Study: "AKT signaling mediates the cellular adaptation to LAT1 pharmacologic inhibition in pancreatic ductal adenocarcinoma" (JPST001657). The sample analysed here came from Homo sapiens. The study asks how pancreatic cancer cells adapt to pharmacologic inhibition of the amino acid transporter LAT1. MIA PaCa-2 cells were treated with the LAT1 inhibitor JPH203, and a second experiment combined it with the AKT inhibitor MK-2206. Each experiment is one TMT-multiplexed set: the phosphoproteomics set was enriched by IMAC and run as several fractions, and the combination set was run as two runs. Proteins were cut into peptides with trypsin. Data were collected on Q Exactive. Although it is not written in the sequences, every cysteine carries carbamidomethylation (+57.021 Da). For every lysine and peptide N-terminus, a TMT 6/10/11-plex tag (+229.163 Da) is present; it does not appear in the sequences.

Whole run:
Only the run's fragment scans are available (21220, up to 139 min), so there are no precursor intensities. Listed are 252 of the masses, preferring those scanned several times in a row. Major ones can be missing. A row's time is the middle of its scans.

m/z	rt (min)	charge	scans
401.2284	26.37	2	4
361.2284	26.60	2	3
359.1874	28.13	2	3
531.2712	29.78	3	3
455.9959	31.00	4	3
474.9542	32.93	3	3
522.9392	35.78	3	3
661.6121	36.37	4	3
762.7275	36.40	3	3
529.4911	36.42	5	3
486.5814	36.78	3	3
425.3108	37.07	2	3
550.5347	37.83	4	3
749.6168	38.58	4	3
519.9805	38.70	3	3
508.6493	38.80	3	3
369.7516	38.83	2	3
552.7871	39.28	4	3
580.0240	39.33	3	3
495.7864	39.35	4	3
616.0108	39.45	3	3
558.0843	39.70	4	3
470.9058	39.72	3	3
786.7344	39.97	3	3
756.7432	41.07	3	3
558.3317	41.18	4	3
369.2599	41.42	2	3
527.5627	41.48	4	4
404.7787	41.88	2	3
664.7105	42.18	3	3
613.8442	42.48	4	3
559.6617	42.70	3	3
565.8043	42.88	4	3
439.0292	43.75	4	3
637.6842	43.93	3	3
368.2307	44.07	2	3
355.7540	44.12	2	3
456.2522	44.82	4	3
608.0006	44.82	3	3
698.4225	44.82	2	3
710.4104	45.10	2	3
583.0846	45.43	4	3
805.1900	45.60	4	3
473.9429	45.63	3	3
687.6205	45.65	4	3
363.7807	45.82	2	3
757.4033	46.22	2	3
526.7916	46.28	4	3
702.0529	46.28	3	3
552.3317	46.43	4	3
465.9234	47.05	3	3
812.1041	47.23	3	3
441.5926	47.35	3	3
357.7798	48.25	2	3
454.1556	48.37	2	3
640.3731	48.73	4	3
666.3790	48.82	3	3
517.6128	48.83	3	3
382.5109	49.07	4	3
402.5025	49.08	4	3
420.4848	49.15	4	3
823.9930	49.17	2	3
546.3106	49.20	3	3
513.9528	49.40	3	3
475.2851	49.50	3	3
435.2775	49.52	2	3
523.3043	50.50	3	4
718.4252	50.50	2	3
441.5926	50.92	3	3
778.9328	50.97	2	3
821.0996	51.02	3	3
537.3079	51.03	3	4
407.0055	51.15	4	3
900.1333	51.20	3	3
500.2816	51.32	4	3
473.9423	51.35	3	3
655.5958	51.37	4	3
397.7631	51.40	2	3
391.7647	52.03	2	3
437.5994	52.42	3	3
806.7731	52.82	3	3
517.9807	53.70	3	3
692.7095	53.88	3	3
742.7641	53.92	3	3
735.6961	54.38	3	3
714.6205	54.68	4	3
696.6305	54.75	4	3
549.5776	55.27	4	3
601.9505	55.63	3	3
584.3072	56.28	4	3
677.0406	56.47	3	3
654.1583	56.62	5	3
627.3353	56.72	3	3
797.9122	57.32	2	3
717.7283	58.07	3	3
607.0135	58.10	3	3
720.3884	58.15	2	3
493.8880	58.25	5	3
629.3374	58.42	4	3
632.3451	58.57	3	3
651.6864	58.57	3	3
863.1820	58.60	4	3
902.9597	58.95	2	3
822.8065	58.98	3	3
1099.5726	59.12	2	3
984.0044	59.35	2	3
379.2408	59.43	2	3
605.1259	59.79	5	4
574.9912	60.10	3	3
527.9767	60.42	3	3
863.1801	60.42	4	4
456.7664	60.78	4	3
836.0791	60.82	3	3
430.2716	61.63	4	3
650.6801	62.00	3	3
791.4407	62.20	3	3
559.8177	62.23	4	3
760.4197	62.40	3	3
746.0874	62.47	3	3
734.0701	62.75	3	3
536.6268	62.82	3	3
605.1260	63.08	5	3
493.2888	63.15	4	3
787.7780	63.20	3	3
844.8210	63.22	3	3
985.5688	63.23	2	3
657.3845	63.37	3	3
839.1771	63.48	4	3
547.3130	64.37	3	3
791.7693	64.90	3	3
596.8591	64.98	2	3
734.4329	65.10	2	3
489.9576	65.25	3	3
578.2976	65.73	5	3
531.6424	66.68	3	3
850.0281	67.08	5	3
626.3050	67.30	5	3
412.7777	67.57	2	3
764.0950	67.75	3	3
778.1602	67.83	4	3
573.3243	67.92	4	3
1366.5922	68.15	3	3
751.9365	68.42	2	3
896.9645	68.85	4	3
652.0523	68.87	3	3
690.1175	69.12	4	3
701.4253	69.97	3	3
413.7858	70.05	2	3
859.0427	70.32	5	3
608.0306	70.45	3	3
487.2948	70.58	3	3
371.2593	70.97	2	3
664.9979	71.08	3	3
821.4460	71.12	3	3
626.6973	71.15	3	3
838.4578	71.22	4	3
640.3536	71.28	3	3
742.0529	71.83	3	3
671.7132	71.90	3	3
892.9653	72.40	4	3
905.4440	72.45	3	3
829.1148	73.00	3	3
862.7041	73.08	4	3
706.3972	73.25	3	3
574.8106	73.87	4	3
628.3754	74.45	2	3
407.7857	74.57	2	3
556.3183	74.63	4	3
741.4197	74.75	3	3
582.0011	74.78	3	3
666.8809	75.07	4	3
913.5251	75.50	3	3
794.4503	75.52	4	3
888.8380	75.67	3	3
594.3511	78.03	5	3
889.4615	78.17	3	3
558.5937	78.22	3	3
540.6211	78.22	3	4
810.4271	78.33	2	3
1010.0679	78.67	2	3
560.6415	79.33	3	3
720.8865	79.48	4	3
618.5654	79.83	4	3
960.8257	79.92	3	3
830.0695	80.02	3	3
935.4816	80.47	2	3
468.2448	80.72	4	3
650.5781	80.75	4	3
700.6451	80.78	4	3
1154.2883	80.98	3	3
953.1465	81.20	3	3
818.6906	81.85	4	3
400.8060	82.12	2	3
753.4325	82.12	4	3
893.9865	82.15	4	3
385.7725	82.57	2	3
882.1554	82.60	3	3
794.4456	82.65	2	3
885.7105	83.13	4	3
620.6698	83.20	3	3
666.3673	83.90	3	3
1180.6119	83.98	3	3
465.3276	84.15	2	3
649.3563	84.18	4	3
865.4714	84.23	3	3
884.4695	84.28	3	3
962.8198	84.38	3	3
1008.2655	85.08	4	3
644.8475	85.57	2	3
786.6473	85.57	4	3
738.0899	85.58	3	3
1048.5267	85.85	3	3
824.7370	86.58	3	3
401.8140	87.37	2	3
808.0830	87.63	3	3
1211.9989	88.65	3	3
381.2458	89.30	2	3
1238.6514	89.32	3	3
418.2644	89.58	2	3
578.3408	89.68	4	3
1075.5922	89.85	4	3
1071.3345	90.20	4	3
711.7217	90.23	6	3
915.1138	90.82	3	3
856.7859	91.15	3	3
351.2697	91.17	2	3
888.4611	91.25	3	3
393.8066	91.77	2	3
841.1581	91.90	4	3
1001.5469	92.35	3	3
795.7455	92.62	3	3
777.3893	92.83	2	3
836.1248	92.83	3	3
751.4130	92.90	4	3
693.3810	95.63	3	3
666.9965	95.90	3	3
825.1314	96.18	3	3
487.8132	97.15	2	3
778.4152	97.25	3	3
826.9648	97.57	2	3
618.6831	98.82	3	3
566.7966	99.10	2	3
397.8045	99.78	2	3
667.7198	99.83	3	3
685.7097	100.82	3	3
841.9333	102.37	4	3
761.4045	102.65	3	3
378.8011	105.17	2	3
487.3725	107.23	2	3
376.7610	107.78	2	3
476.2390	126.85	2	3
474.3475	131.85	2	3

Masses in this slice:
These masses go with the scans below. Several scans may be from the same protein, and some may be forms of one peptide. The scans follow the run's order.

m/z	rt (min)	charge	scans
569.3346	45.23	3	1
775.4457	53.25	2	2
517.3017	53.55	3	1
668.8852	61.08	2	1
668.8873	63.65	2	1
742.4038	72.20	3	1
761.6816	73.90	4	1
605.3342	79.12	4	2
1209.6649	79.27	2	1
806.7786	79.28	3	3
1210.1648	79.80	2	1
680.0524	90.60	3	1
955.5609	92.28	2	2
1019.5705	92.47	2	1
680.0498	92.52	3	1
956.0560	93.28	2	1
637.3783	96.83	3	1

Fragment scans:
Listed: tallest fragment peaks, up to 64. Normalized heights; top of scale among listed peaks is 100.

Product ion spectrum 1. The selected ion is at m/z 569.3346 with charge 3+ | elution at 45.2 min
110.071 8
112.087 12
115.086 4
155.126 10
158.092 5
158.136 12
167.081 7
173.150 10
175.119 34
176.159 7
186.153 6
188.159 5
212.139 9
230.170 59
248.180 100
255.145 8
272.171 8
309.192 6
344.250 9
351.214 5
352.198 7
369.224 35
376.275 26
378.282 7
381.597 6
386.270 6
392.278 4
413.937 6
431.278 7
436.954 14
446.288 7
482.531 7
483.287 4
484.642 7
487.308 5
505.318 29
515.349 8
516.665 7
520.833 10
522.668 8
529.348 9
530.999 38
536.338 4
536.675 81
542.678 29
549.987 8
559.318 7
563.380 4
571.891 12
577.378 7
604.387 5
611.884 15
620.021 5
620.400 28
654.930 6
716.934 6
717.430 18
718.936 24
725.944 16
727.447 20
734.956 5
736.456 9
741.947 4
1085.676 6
Peptide candidates: {"RNISKLS(+79.97)PPR": "near certain"}
Fragment ions: imm(R-NH3) 112.087, y1-NH3 158.092, y1 175.119, whole tag 230.170, y2-NH3 255.145, y2 272.171, y3-H2O 351.214, y3-NH3 352.198, y3 369.224, b1 386.270, b2-NH3 483.287, b5-NH3++ 520.833, b5++ 529.348, parent-H3PO4+++ 536.675, b6-NH3++ 577.378, b7-H3PO4++ 620.400

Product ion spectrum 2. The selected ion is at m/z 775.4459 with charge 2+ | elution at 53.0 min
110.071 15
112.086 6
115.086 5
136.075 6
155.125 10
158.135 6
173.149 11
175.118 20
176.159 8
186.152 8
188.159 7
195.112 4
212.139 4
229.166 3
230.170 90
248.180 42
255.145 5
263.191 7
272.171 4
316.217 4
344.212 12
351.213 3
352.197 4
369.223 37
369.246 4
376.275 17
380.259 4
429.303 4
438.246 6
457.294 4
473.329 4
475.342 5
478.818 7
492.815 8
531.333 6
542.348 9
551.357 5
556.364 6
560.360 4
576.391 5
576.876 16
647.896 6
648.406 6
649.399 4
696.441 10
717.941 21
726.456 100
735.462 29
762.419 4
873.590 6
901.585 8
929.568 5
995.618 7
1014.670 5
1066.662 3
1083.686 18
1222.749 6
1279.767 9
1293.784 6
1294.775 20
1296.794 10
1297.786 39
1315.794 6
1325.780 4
Relative to scan 1, this peptide measures about 156.10 Da lighter. Recurring here: that scan's y1, y2 and y3.
Peptide candidates: {"NISKLS(+79.97)PPR": "near certain"}
Fragment ions: imm(R-NH3) 112.086, y1 175.118, whole tag 230.170, y2-NH3 255.145, y2 272.171, a1 316.217, b1 344.212, y3-H2O 351.213, y3-NH3 352.197, y3 369.223, a2 429.303, y4-H3PO4 438.246, b2 457.294, b6-H3PO4++ 542.348, parent-H3PO4++ 726.456, a4 873.590, b4 901.585, y7-H3PO4 995.618, b5 1014.670, b6-H3PO4 1083.686

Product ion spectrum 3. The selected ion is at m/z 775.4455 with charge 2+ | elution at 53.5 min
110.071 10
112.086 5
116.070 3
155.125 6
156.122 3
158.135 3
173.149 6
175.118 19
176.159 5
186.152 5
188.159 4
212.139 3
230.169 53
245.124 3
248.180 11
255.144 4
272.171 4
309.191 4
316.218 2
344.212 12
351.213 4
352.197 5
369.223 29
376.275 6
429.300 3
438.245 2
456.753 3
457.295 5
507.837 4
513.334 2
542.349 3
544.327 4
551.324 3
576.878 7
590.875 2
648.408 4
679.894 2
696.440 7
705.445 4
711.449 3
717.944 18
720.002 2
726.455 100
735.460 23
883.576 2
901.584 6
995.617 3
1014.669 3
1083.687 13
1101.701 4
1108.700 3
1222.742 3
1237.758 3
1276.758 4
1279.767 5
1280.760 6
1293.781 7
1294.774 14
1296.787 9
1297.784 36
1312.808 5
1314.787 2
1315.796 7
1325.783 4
The same precursor as scan 2. Shared peaks include scan 2's b1, b2, b4, b5, y1, y2 and y3.
Peptide candidates: {"NISKLS(+79.97)PPR": "near certain"}
Fragment ions: imm(R-NH3) 112.086, y1 175.118, whole tag 230.169, y2-NH3 255.144, y2 272.171, a1 316.218, b1 344.212, y3-H2O 351.213, y3-NH3 352.197, y3 369.223, a2 429.300, y4-H3PO4 438.245, b2 457.295, b5++ 507.837, b6-H3PO4++ 542.349, b3 544.327, y5-H3PO4 551.324, b7-H3PO4++ 590.875, parent-H3PO4++ 726.455, b4-H2O 883.576, b4 901.584, y7-H3PO4 995.617, b5 1014.669, b6-H3PO4 1083.687, y8-H3PO4 1108.700

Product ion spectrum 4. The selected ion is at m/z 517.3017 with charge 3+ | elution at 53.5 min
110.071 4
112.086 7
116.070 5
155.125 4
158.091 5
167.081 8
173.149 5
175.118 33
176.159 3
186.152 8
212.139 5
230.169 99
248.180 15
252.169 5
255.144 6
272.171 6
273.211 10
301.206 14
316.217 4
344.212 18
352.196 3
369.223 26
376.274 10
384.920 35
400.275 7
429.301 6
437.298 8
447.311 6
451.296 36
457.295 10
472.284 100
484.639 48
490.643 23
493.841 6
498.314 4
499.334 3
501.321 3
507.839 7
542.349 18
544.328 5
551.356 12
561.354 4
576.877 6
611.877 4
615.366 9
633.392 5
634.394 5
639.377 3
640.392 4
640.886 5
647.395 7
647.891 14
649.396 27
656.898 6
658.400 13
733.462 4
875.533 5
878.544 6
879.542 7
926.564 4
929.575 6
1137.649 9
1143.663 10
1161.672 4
The same neutral mass as scan 2, in a different charge state. Recurring here: scan 2's b1, b2, y1, y2 and y3.
Peptide candidates: {"NISKLS(+79.97)PPR": "near certain"}
Fragment ions: imm(R-NH3) 112.086, y1-NH3 158.091, y1 175.118, whole tag 230.169, y2-NH3 255.144, y2 272.171, a1 316.217, b1 344.212, y3-NH3 352.196, y3 369.223, a2 429.301, b4++ 451.296, b2 457.295, parent-H3PO4+++ 484.639, y7-H3PO4++ 498.314, b5++ 507.839, b6-H3PO4++ 542.349, b3 544.328

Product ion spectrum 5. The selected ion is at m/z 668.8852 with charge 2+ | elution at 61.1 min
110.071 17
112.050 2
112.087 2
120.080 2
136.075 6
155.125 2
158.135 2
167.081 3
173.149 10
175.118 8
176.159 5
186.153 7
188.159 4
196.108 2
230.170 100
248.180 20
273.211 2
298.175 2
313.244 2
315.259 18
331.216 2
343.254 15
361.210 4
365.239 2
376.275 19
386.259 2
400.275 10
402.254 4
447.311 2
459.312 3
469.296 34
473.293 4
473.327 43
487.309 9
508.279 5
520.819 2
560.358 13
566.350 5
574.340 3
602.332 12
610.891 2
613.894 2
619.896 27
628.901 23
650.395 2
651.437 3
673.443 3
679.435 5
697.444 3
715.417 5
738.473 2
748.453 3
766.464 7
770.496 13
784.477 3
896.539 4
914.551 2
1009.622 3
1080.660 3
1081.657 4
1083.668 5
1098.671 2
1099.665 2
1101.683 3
Peptide candidates: {"IGS(+79.97)PLSPK": "near certain"}
Fragment ions: whole tag 230.170, int(PLS) 298.175, a1 315.259, b1 343.254, y1 376.275, b2 400.275, b3-H3PO4 469.296, y2 473.327, y3 560.358, b4-H3PO4 566.350, parent-H3PO4++ 619.896, y4 673.443, b5-H3PO4 679.435, b6-H3PO4 766.464, y5 770.496, y7-H3PO4 896.539

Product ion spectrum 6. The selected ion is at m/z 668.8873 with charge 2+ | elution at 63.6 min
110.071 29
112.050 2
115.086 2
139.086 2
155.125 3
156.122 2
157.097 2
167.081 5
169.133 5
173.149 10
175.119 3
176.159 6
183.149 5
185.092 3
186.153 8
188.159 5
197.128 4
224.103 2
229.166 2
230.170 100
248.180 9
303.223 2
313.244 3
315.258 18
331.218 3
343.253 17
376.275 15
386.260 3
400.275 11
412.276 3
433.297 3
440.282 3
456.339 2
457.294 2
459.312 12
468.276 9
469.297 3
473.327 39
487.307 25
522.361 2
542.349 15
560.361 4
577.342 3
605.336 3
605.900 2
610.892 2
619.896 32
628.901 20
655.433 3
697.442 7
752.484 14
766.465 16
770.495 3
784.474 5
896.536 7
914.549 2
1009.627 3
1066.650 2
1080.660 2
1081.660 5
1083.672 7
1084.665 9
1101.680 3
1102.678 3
Same precursor as scan 5, but 3 min later. A modification may sit on another residue here, which would move the fragments between the two sites. Recurring here: scan 5's b1, b2, y1 and y2.
Peptide candidates: {"IGSPLS(+79.97)PK": "near certain"}
Fragment ions: int(SP-CO) 157.097, int(SP-H2O) 167.081, int(SP) 185.092, whole tag 230.170, a1 315.258, b1 343.253, y1 376.275, b2 400.275, a3 459.312, b3-H2O 469.297, y2 473.327, b3 487.307, y3-H3PO4 542.349, parent-H3PO4++ 619.896, y4-H3PO4 655.433, b5 697.442, y5-H3PO4 752.484, b6-H3PO4 766.465, y7-H3PO4 896.536

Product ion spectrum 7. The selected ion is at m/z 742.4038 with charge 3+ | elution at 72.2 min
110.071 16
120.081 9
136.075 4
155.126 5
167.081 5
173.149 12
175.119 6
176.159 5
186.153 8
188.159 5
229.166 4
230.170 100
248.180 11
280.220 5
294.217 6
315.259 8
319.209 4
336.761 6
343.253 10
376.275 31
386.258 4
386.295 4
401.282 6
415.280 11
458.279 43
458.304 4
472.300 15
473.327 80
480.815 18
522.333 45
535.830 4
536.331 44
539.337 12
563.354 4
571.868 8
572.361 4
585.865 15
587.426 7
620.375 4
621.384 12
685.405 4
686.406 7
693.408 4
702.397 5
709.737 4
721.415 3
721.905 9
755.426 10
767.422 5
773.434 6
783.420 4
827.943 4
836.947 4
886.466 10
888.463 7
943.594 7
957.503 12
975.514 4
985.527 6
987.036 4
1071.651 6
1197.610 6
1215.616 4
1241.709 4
Peptide candidates: {"KIENQVAMS(+79.97)FYK": "near certain"}
Fragment ions: imm(F) 120.081, imm(Y) 136.075, whole tag 230.170, b1++ 294.217, y1 376.275, b3++ 415.280, b4++ 472.300, b5++ 536.331, y2 539.337, b6++ 585.865, b1 587.426, b7++ 621.384, y3 686.406, parent-H3PO4+++ 709.737, b9-H3PO4++ 721.415, y4-H3PO4 755.426, y5-H3PO4 886.466, b4 943.594, y6-H3PO4 957.503, b5 1071.651

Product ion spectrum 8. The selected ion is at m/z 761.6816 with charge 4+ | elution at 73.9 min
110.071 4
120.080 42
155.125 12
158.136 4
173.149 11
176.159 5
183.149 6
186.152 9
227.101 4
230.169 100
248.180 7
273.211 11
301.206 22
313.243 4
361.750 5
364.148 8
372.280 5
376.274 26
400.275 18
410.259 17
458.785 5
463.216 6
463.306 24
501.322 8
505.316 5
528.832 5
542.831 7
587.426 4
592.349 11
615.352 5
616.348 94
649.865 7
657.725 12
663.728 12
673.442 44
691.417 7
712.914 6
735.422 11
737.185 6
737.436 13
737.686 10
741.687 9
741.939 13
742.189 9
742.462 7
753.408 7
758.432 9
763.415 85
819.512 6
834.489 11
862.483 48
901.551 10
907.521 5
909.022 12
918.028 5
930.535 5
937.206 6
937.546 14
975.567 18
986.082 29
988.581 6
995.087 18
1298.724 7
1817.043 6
Peptide candidates: {"AVTDFVIPECQKKS(+79.97)PISK": "near certain"}
Fragment ions: imm(F) 120.080, int(PE) 227.101, whole tag 230.169, a1 273.211, b1 301.206, int(TDF) 364.148, a2 372.280, y1 376.274, b2 400.275, int(VTDF) 463.216, y2 463.306, b3 501.322, b4 616.348, y4 673.442, b13+++ 735.422, parent-H3PO4++++ 737.185, parent-H3PO4++++ 13C 737.436, parent-H3PO4++++ 13C2 737.686, y5-H3PO4 742.462, b5 763.415, a6 834.489, b6 862.483, b7 975.567, y11-H3PO4++ 986.082

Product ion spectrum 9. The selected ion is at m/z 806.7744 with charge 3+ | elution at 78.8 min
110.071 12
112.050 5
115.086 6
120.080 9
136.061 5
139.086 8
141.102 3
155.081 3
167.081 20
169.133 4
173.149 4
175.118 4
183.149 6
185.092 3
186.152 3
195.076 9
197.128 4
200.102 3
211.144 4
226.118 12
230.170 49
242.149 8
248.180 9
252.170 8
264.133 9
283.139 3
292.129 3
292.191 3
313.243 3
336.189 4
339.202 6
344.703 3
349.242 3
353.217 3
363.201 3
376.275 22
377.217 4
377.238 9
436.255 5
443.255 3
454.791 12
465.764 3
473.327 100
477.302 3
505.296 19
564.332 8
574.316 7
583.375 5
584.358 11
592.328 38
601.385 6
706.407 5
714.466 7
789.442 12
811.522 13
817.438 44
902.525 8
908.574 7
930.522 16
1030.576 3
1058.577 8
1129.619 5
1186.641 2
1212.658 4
Peptide candidates: {"FQSPQIQATIS(+79.97)PPLQPK": "very likely", "FQSPQIQAT(+79.97)ISPPLQPK": "long shot"}
Fragment ions (first sequence): imm(F) 120.080, int(SP-H2O) 167.081, int(PL-CO) 183.149, int(SP) 185.092, int(QA) 200.102, int(PL) 211.144, int(PQ) 226.118, whole tag 230.170, int(QI) 242.149, int(PQI) 339.202, a1 349.242, y1 376.275, b1 377.238, int(PPLQ) 436.255, y6++ 454.791, y2 473.327, a2 477.302, b2 505.296, a3 564.332, b3-H2O 574.316, y3-H2O 583.375, y3-NH3 584.358, b3 592.328, y3 601.385, y4 714.466, a5 789.442, y5 811.522, b5 817.438, a6 902.525, y6 908.574, b6 930.522, b7 1058.577, b8 1129.619, b9-H2O 1212.658

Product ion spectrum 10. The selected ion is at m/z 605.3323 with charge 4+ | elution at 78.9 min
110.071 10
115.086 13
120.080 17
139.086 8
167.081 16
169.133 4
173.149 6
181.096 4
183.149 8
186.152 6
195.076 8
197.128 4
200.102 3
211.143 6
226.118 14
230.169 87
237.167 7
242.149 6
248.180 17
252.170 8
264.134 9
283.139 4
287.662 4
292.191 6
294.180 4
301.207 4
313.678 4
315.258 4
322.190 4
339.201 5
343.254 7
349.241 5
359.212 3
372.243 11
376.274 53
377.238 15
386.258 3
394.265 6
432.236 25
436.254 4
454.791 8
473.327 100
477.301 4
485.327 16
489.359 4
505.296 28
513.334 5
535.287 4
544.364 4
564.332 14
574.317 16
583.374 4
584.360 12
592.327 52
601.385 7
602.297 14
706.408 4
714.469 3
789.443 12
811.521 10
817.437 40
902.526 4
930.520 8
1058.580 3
The same neutral mass as scan 9, in a different charge state and at about the same time. Shared peaks include scan 9's b6, b7, y1, y2, y3, y4, y5 and y6++.
Peptide candidates: {"FQSPQIQATIS(+79.97)PPLQPK": "likely", "FQSPQIQAT(+79.97)ISPPLQPK": "long shot"}
Fragment ions (first sequence): imm(F) 120.080, int(PL-CO) 183.149, int(QA) 200.102, int(PL) 211.143, int(PQ) 226.118, whole tag 230.169, y2++ 237.167, int(QI) 242.149, int(PQI) 339.201, a1 349.241, y1 376.274, b1 377.238, int(PPLQ) 436.254, y6++ 454.791, y2 473.327, a2 477.301, b2 505.296, a3 564.332, b3-H2O 574.317, y3-H2O 583.374, y3-NH3 584.360, b3 592.327, y3 601.385, y4 714.469, a5 789.443, y5 811.521, b5 817.437, a6 902.526, b6 930.520, b7 1058.580

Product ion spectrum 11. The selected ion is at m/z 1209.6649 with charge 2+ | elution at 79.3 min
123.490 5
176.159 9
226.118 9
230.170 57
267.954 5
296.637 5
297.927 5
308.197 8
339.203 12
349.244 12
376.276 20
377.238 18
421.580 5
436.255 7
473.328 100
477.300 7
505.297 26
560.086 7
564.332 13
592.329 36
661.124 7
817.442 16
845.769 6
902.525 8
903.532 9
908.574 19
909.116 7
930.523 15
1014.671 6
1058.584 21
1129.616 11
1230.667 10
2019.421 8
The same neutral mass as scan 9, at another charge. Shared peaks include that scan's b3, b5, b6, b7, b8, y1, y2 and y6.
Peptide candidates: {"FQSPQIQATIS(+79.97)PPLQPK": "near certain"}
Fragment ions: int(PQ) 226.118, whole tag 230.170, int(PPL) 308.197, int(PQI) 339.203, a1 349.244, y1 376.276, b1 377.238, int(PPLQ) 436.255, y2 473.328, a2 477.300, b2 505.297, a3 564.332, b3 592.329, b5 817.442, a6 902.525, a6 13C 903.532, y6 908.574, b6 930.523, b7 1058.584, b8 1129.616, b9 1230.667

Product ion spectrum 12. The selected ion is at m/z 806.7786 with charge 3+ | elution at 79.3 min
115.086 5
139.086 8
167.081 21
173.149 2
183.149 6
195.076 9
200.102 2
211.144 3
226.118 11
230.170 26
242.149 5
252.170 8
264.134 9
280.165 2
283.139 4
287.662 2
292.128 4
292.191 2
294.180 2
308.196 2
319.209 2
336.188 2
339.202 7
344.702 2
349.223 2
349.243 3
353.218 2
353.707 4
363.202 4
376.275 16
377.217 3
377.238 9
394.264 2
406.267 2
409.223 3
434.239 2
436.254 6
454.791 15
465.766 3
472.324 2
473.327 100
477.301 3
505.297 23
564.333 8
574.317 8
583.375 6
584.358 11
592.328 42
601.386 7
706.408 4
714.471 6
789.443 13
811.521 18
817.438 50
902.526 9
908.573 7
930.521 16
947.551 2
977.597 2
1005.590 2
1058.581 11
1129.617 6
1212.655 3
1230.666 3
Same neutral mass as scan 11, in a different charge state and at about the same time. The peaks in common include that scan's b5, b6, b7, b8, b9, y1, y2 and y6.
Peptide candidates: {"FQSPQIQATIS(+79.97)PPLQPK": "near certain"}
Fragment ions: int(PL-CO) 183.149, int(QA) 200.102, int(PL) 211.144, int(PQ) 226.118, whole tag 230.170, int(QI) 242.149, int(PPL) 308.196, int(PQI) 339.202, y4-NH3++ 349.223, a1 349.243, y1 376.275, b1 377.238, y5++ 406.267, int(PPLQ) 436.254, y6++ 454.791, y2 473.327, a2 477.301, b2 505.297, a3 564.333, b3-H2O 574.317, y3-H2O 583.375, y3-NH3 584.358, b3 592.328, y3 601.386, y4 714.471, a5 789.443, y5 811.521, b5 817.438, a6 902.526, y6 908.573, b6 930.521, y7-H3PO4 977.597, b7 1058.581, b8 1129.617, b9-H2O 1212.655, b9 1230.666

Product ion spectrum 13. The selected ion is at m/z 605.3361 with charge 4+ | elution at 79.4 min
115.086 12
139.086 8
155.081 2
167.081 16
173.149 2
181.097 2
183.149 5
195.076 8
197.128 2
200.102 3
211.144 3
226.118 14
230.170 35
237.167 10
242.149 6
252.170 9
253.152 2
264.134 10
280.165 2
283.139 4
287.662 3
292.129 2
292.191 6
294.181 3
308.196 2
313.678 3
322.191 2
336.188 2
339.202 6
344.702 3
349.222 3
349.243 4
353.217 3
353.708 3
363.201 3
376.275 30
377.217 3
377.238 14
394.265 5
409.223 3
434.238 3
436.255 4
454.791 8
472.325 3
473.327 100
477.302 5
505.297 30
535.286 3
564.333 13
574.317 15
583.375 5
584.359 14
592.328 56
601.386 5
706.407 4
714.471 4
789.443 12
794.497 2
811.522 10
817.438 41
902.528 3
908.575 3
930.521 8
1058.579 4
Same neutral mass as scan 11, in a different charge state and at about the same time. The peaks in common include scan 11's b2, b3, b5, b6, b7, y1, y2 and y6.
Peptide candidates: {"FQSPQIQATIS(+79.97)PPLQPK": "likely", "FQSPQIQAT(+79.97)ISPPLQPK": "long shot"}
Fragment ions (first sequence): int(PL-CO) 183.149, int(QA) 200.102, int(PL) 211.144, int(PQ) 226.118, whole tag 230.170, y2++ 237.167, int(QI) 242.149, int(PPL) 308.196, int(PQI) 339.202, y4-NH3++ 349.222, a1 349.243, y1 376.275, b1 377.238, int(PPLQ) 436.255, y6++ 454.791, y2 473.327, a2 477.302, b2 505.297, a3 564.333, b3-H2O 574.317, y3-H2O 583.375, y3-NH3 584.359, b3 592.328, y3 601.386, y4 714.471, a5 789.443, y5-NH3 794.497, y5 811.522, b5 817.438, a6 902.528, y6 908.575, b6 930.521, b7 1058.579

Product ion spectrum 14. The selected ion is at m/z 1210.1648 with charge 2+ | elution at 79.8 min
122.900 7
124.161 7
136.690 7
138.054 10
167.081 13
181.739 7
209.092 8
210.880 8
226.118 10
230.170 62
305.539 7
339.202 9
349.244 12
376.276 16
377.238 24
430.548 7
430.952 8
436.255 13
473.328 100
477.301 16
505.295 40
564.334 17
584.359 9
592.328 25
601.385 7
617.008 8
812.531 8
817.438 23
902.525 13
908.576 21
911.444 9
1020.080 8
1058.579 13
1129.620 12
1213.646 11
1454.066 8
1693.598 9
Peptide candidates: {"FQSPQIQATIS(+79.97)PPLQPK with an M+1 precursor": "very likely", "FQSPQIQAT(+79.97)ISPPLQPK with an M+1 precursor": "long shot"}
Fragment ions (first sequence): int(PQ) 226.118, whole tag 230.170, int(PQI) 339.202, a1 349.244, y1 376.276, b1 377.238, int(PPLQ) 436.255, y2 473.328, a2 477.301, b2 505.295, a3 564.334, y3-NH3 584.359, b3 592.328, y3 601.385, b5 817.438, y6 908.576, b7 1058.579, b8 1129.620, b9-NH3 1213.646

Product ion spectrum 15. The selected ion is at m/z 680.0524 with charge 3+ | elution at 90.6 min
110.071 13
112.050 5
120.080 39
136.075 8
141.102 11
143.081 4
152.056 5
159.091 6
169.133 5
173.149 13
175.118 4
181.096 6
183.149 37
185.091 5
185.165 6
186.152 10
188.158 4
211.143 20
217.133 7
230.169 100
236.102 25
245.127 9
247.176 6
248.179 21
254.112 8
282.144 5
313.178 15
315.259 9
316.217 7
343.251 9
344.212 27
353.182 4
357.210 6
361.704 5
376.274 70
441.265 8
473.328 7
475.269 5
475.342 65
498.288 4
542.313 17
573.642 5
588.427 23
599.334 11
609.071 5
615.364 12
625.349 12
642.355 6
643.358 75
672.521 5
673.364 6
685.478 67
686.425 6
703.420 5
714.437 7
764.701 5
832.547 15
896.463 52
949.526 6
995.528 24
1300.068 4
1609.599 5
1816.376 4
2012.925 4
Peptide candidates: {"NPTT(+79.97)PSSVIFPLVK": "toss-up", "NPTTPSS(+79.97)VIFPLVK": "long shot", "NPTTPS(+79.97)SVIFPLVK": "long shot"}
Fragment ions (first sequence): imm(F) 120.080, int(PL-CO) 183.149, int(PS) 185.091, int(PL) 211.143, int(FP-CO) 217.133, whole tag 230.169, int(FP) 245.127, a1 316.217, b1 344.212, y1 376.274, b2 441.265, y2 475.342, b3 542.313, y3 588.427, b4-H3PO4 625.349, y4 685.478, y5 832.547, b7-H3PO4 896.463, b8-H3PO4 995.528

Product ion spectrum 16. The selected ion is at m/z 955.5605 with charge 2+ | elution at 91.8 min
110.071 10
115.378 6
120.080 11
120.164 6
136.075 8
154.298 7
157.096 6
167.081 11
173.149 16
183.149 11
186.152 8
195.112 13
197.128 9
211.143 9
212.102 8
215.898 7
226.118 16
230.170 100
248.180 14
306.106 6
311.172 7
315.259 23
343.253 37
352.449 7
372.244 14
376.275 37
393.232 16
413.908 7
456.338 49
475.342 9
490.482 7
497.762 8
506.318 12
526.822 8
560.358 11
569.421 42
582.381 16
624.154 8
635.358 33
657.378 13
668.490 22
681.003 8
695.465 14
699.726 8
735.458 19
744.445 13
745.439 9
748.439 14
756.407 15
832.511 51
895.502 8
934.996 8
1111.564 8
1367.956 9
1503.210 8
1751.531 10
Peptide candidates: {"ILIVTQT(+79.97)PPYVK": "likely", "ILIVT(+79.97)QTPPYVK": "long shot"}
Fragment ions (first sequence): imm(Y) 136.075, whole tag 230.170, a1 315.259, b1 343.253, y1 376.275, b2 456.338, y2 475.342, b3 569.421, b4 668.490, y4 735.458, y5 832.511

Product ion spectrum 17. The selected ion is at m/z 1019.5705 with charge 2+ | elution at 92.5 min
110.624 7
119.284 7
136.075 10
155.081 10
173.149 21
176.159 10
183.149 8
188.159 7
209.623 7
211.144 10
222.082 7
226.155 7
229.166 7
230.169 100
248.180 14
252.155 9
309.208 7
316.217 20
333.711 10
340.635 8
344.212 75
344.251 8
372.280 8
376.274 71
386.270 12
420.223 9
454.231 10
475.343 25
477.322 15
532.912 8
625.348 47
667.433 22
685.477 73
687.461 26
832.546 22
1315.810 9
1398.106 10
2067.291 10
Peptide candidates: {"NPTT(+79.97)PSSVIFPLVK": "likely", "NPT(+79.97)TPSSVIFPLVK": "long shot"}
Fragment ions (first sequence): int(PL-CO) 183.149, int(PL) 211.144, whole tag 230.169, a1 316.217, b1 344.212, y1 376.274, y2 475.343, b4-H3PO4 625.348, y4 685.477, y5 832.546, y10 1315.810

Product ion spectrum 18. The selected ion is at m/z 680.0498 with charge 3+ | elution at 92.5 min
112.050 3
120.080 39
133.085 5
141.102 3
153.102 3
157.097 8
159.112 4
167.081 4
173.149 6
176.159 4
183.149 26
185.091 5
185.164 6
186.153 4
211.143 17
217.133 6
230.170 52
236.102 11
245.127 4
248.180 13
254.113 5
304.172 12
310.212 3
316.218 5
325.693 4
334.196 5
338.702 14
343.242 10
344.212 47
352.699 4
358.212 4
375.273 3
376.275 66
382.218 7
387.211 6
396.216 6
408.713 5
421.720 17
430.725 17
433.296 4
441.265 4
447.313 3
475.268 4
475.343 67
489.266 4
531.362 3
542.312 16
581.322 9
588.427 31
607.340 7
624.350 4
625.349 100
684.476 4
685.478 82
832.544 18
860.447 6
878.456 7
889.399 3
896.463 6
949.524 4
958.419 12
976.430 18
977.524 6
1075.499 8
Peptide candidates: {"NPTT(+79.97)PSSVIFPLVK": "near certain"}
Fragment ions: imm(F) 120.080, int(PS-CO) 157.097, int(PS-H2O) 167.081, int(PL-CO) 183.149, int(PS) 185.091, int(PL) 211.143, int(FP-CO) 217.133, whole tag 230.170, int(FP) 245.127, int(PLV) 310.212, a1 316.218, y4++ 343.242, b1 344.212, int(IFP) 358.212, y1 376.275, b2 441.265, y2 475.343, b3 542.312, y3 588.427, b4-H3PO4 625.349, y4 685.478, y5 832.544, b6-H2O 889.399, b7-H3PO4 896.463, b7-H2O 976.430, b8-H2O 1075.499

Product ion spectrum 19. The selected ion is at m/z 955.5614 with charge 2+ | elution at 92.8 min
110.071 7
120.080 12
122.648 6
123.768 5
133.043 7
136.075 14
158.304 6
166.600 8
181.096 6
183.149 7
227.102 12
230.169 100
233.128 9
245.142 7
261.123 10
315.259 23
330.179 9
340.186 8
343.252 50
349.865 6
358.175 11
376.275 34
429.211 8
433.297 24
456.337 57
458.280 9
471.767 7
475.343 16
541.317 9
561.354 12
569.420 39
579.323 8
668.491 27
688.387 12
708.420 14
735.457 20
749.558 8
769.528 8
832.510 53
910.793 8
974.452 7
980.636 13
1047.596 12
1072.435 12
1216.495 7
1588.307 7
Peptide candidates: {"ILIVTQT(+79.97)PPYVK": "near certain"}
Fragment ions: imm(Y) 136.075, whole tag 230.169, int(PY-CO) 233.128, int(PY) 261.123, a1 315.259, b1 343.252, int(PPY) 358.175, y1 376.275, b2 456.337, y6-H3PO4++ 458.280, y2 475.343, b3 569.420, b4 668.491, y4 735.457, b5 769.528, y5 832.510, b7-H3PO4 980.636

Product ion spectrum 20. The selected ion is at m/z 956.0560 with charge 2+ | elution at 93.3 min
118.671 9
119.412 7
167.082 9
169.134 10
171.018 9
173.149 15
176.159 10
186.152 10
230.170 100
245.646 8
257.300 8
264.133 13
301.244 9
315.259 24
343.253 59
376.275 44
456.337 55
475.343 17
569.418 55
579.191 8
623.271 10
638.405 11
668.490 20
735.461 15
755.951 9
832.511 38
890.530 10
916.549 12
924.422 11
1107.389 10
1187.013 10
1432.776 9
Peptide candidates: {"ILIVTQT(+79.97)PPYVK with an M+1 precursor": "toss-up", "ILIVT(+79.97)QTPPYVK with an M+1 precursor": "long shot", "ILIVT(+79.97)Q(+0.98)TPPYVK": "long shot"}
Fragment ions (first sequence): whole tag 230.170, a1 315.259, b1 343.253, y1 376.275, b2 456.337, y2 475.343, b3 569.418, y3 638.405, b4 668.490, y4 735.461, y5 832.511

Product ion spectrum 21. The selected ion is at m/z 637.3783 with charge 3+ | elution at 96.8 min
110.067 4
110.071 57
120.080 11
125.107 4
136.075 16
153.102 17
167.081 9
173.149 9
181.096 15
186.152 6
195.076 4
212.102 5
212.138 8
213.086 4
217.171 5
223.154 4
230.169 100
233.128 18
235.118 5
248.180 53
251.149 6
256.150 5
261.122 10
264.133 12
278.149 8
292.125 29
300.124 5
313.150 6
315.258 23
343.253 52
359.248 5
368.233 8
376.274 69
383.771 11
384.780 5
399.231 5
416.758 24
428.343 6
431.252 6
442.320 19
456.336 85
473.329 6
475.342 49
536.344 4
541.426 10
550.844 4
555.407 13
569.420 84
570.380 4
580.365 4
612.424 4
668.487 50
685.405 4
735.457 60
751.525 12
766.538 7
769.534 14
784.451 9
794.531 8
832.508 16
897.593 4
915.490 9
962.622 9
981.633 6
Same neutral mass as scan 19, in a different charge state, but 4 min later. Shared peaks include scan 19's b2, b3, b4, b5, y1, y2, y4 and y5.
Peptide candidates: {"ILIVTQT(+79.97)PPYVK": "near certain"}
Fragment ions: imm(Y) 136.075, whole tag 230.169, int(PY-CO) 233.128, int(PY) 261.122, a1 315.258, b1 343.253, y1-NH3 359.248, y4++ 368.233, y1 376.274, y5++ 416.758, a2 428.343, b2 456.336, y2 475.342, a3 541.426, b3 569.420, b4 668.487, y4 735.457, b5-H2O 751.525, b5 769.534, y5 832.508, b6 897.593

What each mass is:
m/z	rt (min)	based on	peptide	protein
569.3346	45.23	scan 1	RNISKLS(+79.97)PPR	MIS18BP1
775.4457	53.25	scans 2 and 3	NISKLS(+79.97)PPR	MIS18BP1
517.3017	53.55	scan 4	NISKLS(+79.97)PPR	MIS18BP1
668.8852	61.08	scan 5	IGS(+79.97)PLSPK	LARP1B
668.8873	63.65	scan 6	IGSPLS(+79.97)PK	LARP1B
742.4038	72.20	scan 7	KIENQVAMS(+79.97)FYK	MIS18BP1
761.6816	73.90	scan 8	AVTDFVIPECQKKS(+79.97)PISK	MIS18BP1
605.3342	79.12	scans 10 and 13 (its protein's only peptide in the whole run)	FQSPQIQATIS(+79.97)PPLQPK (site uncertain)	DHX29 (rests on one peptide)
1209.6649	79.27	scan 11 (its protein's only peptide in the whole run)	FQSPQIQATIS(+79.97)PPLQPK	DHX29 (rests on one peptide)
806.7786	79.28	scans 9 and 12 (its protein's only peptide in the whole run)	FQSPQIQATIS(+79.97)PPLQPK	DHX29 (rests on one peptide)
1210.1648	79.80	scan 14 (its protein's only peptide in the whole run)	FQSPQIQATIS(+79.97)PPLQPK with an M+1 precursor (site uncertain)	DHX29 (rests on one peptide)
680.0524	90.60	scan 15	NPTT(+79.97)PSSVIFPLVK (site uncertain)	MIS18BP1
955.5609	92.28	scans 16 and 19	ILIVTQT(+79.97)PPYVK	LARP1B
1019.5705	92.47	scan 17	NPTT(+79.97)PSSVIFPLVK (site uncertain)	MIS18BP1
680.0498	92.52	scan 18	NPTT(+79.97)PSSVIFPLVK	MIS18BP1
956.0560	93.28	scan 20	ILIVTQT(+79.97)PPYVK with an M+1 precursor (modification uncertain)	LARP1B
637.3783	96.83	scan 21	ILIVTQT(+79.97)PPYVK	LARP1B

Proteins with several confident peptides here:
- Scans 1, 2, 3, 4, 7, 8, 15, 17 and 18: 5 peptides of Mis18-binding protein 1 (MIS18BP1, Q6P0N0). These scans cover residues 359-368, 677-694, 753-764 and 1021-1034 of its 1132 residues.
- Scans 5, 6, 16, 19, 20 and 21: 2 peptides of La-related protein 1B (LARP1B, Q659C4). These scans cover residues 338-345 and 448-459 of its 914 residues.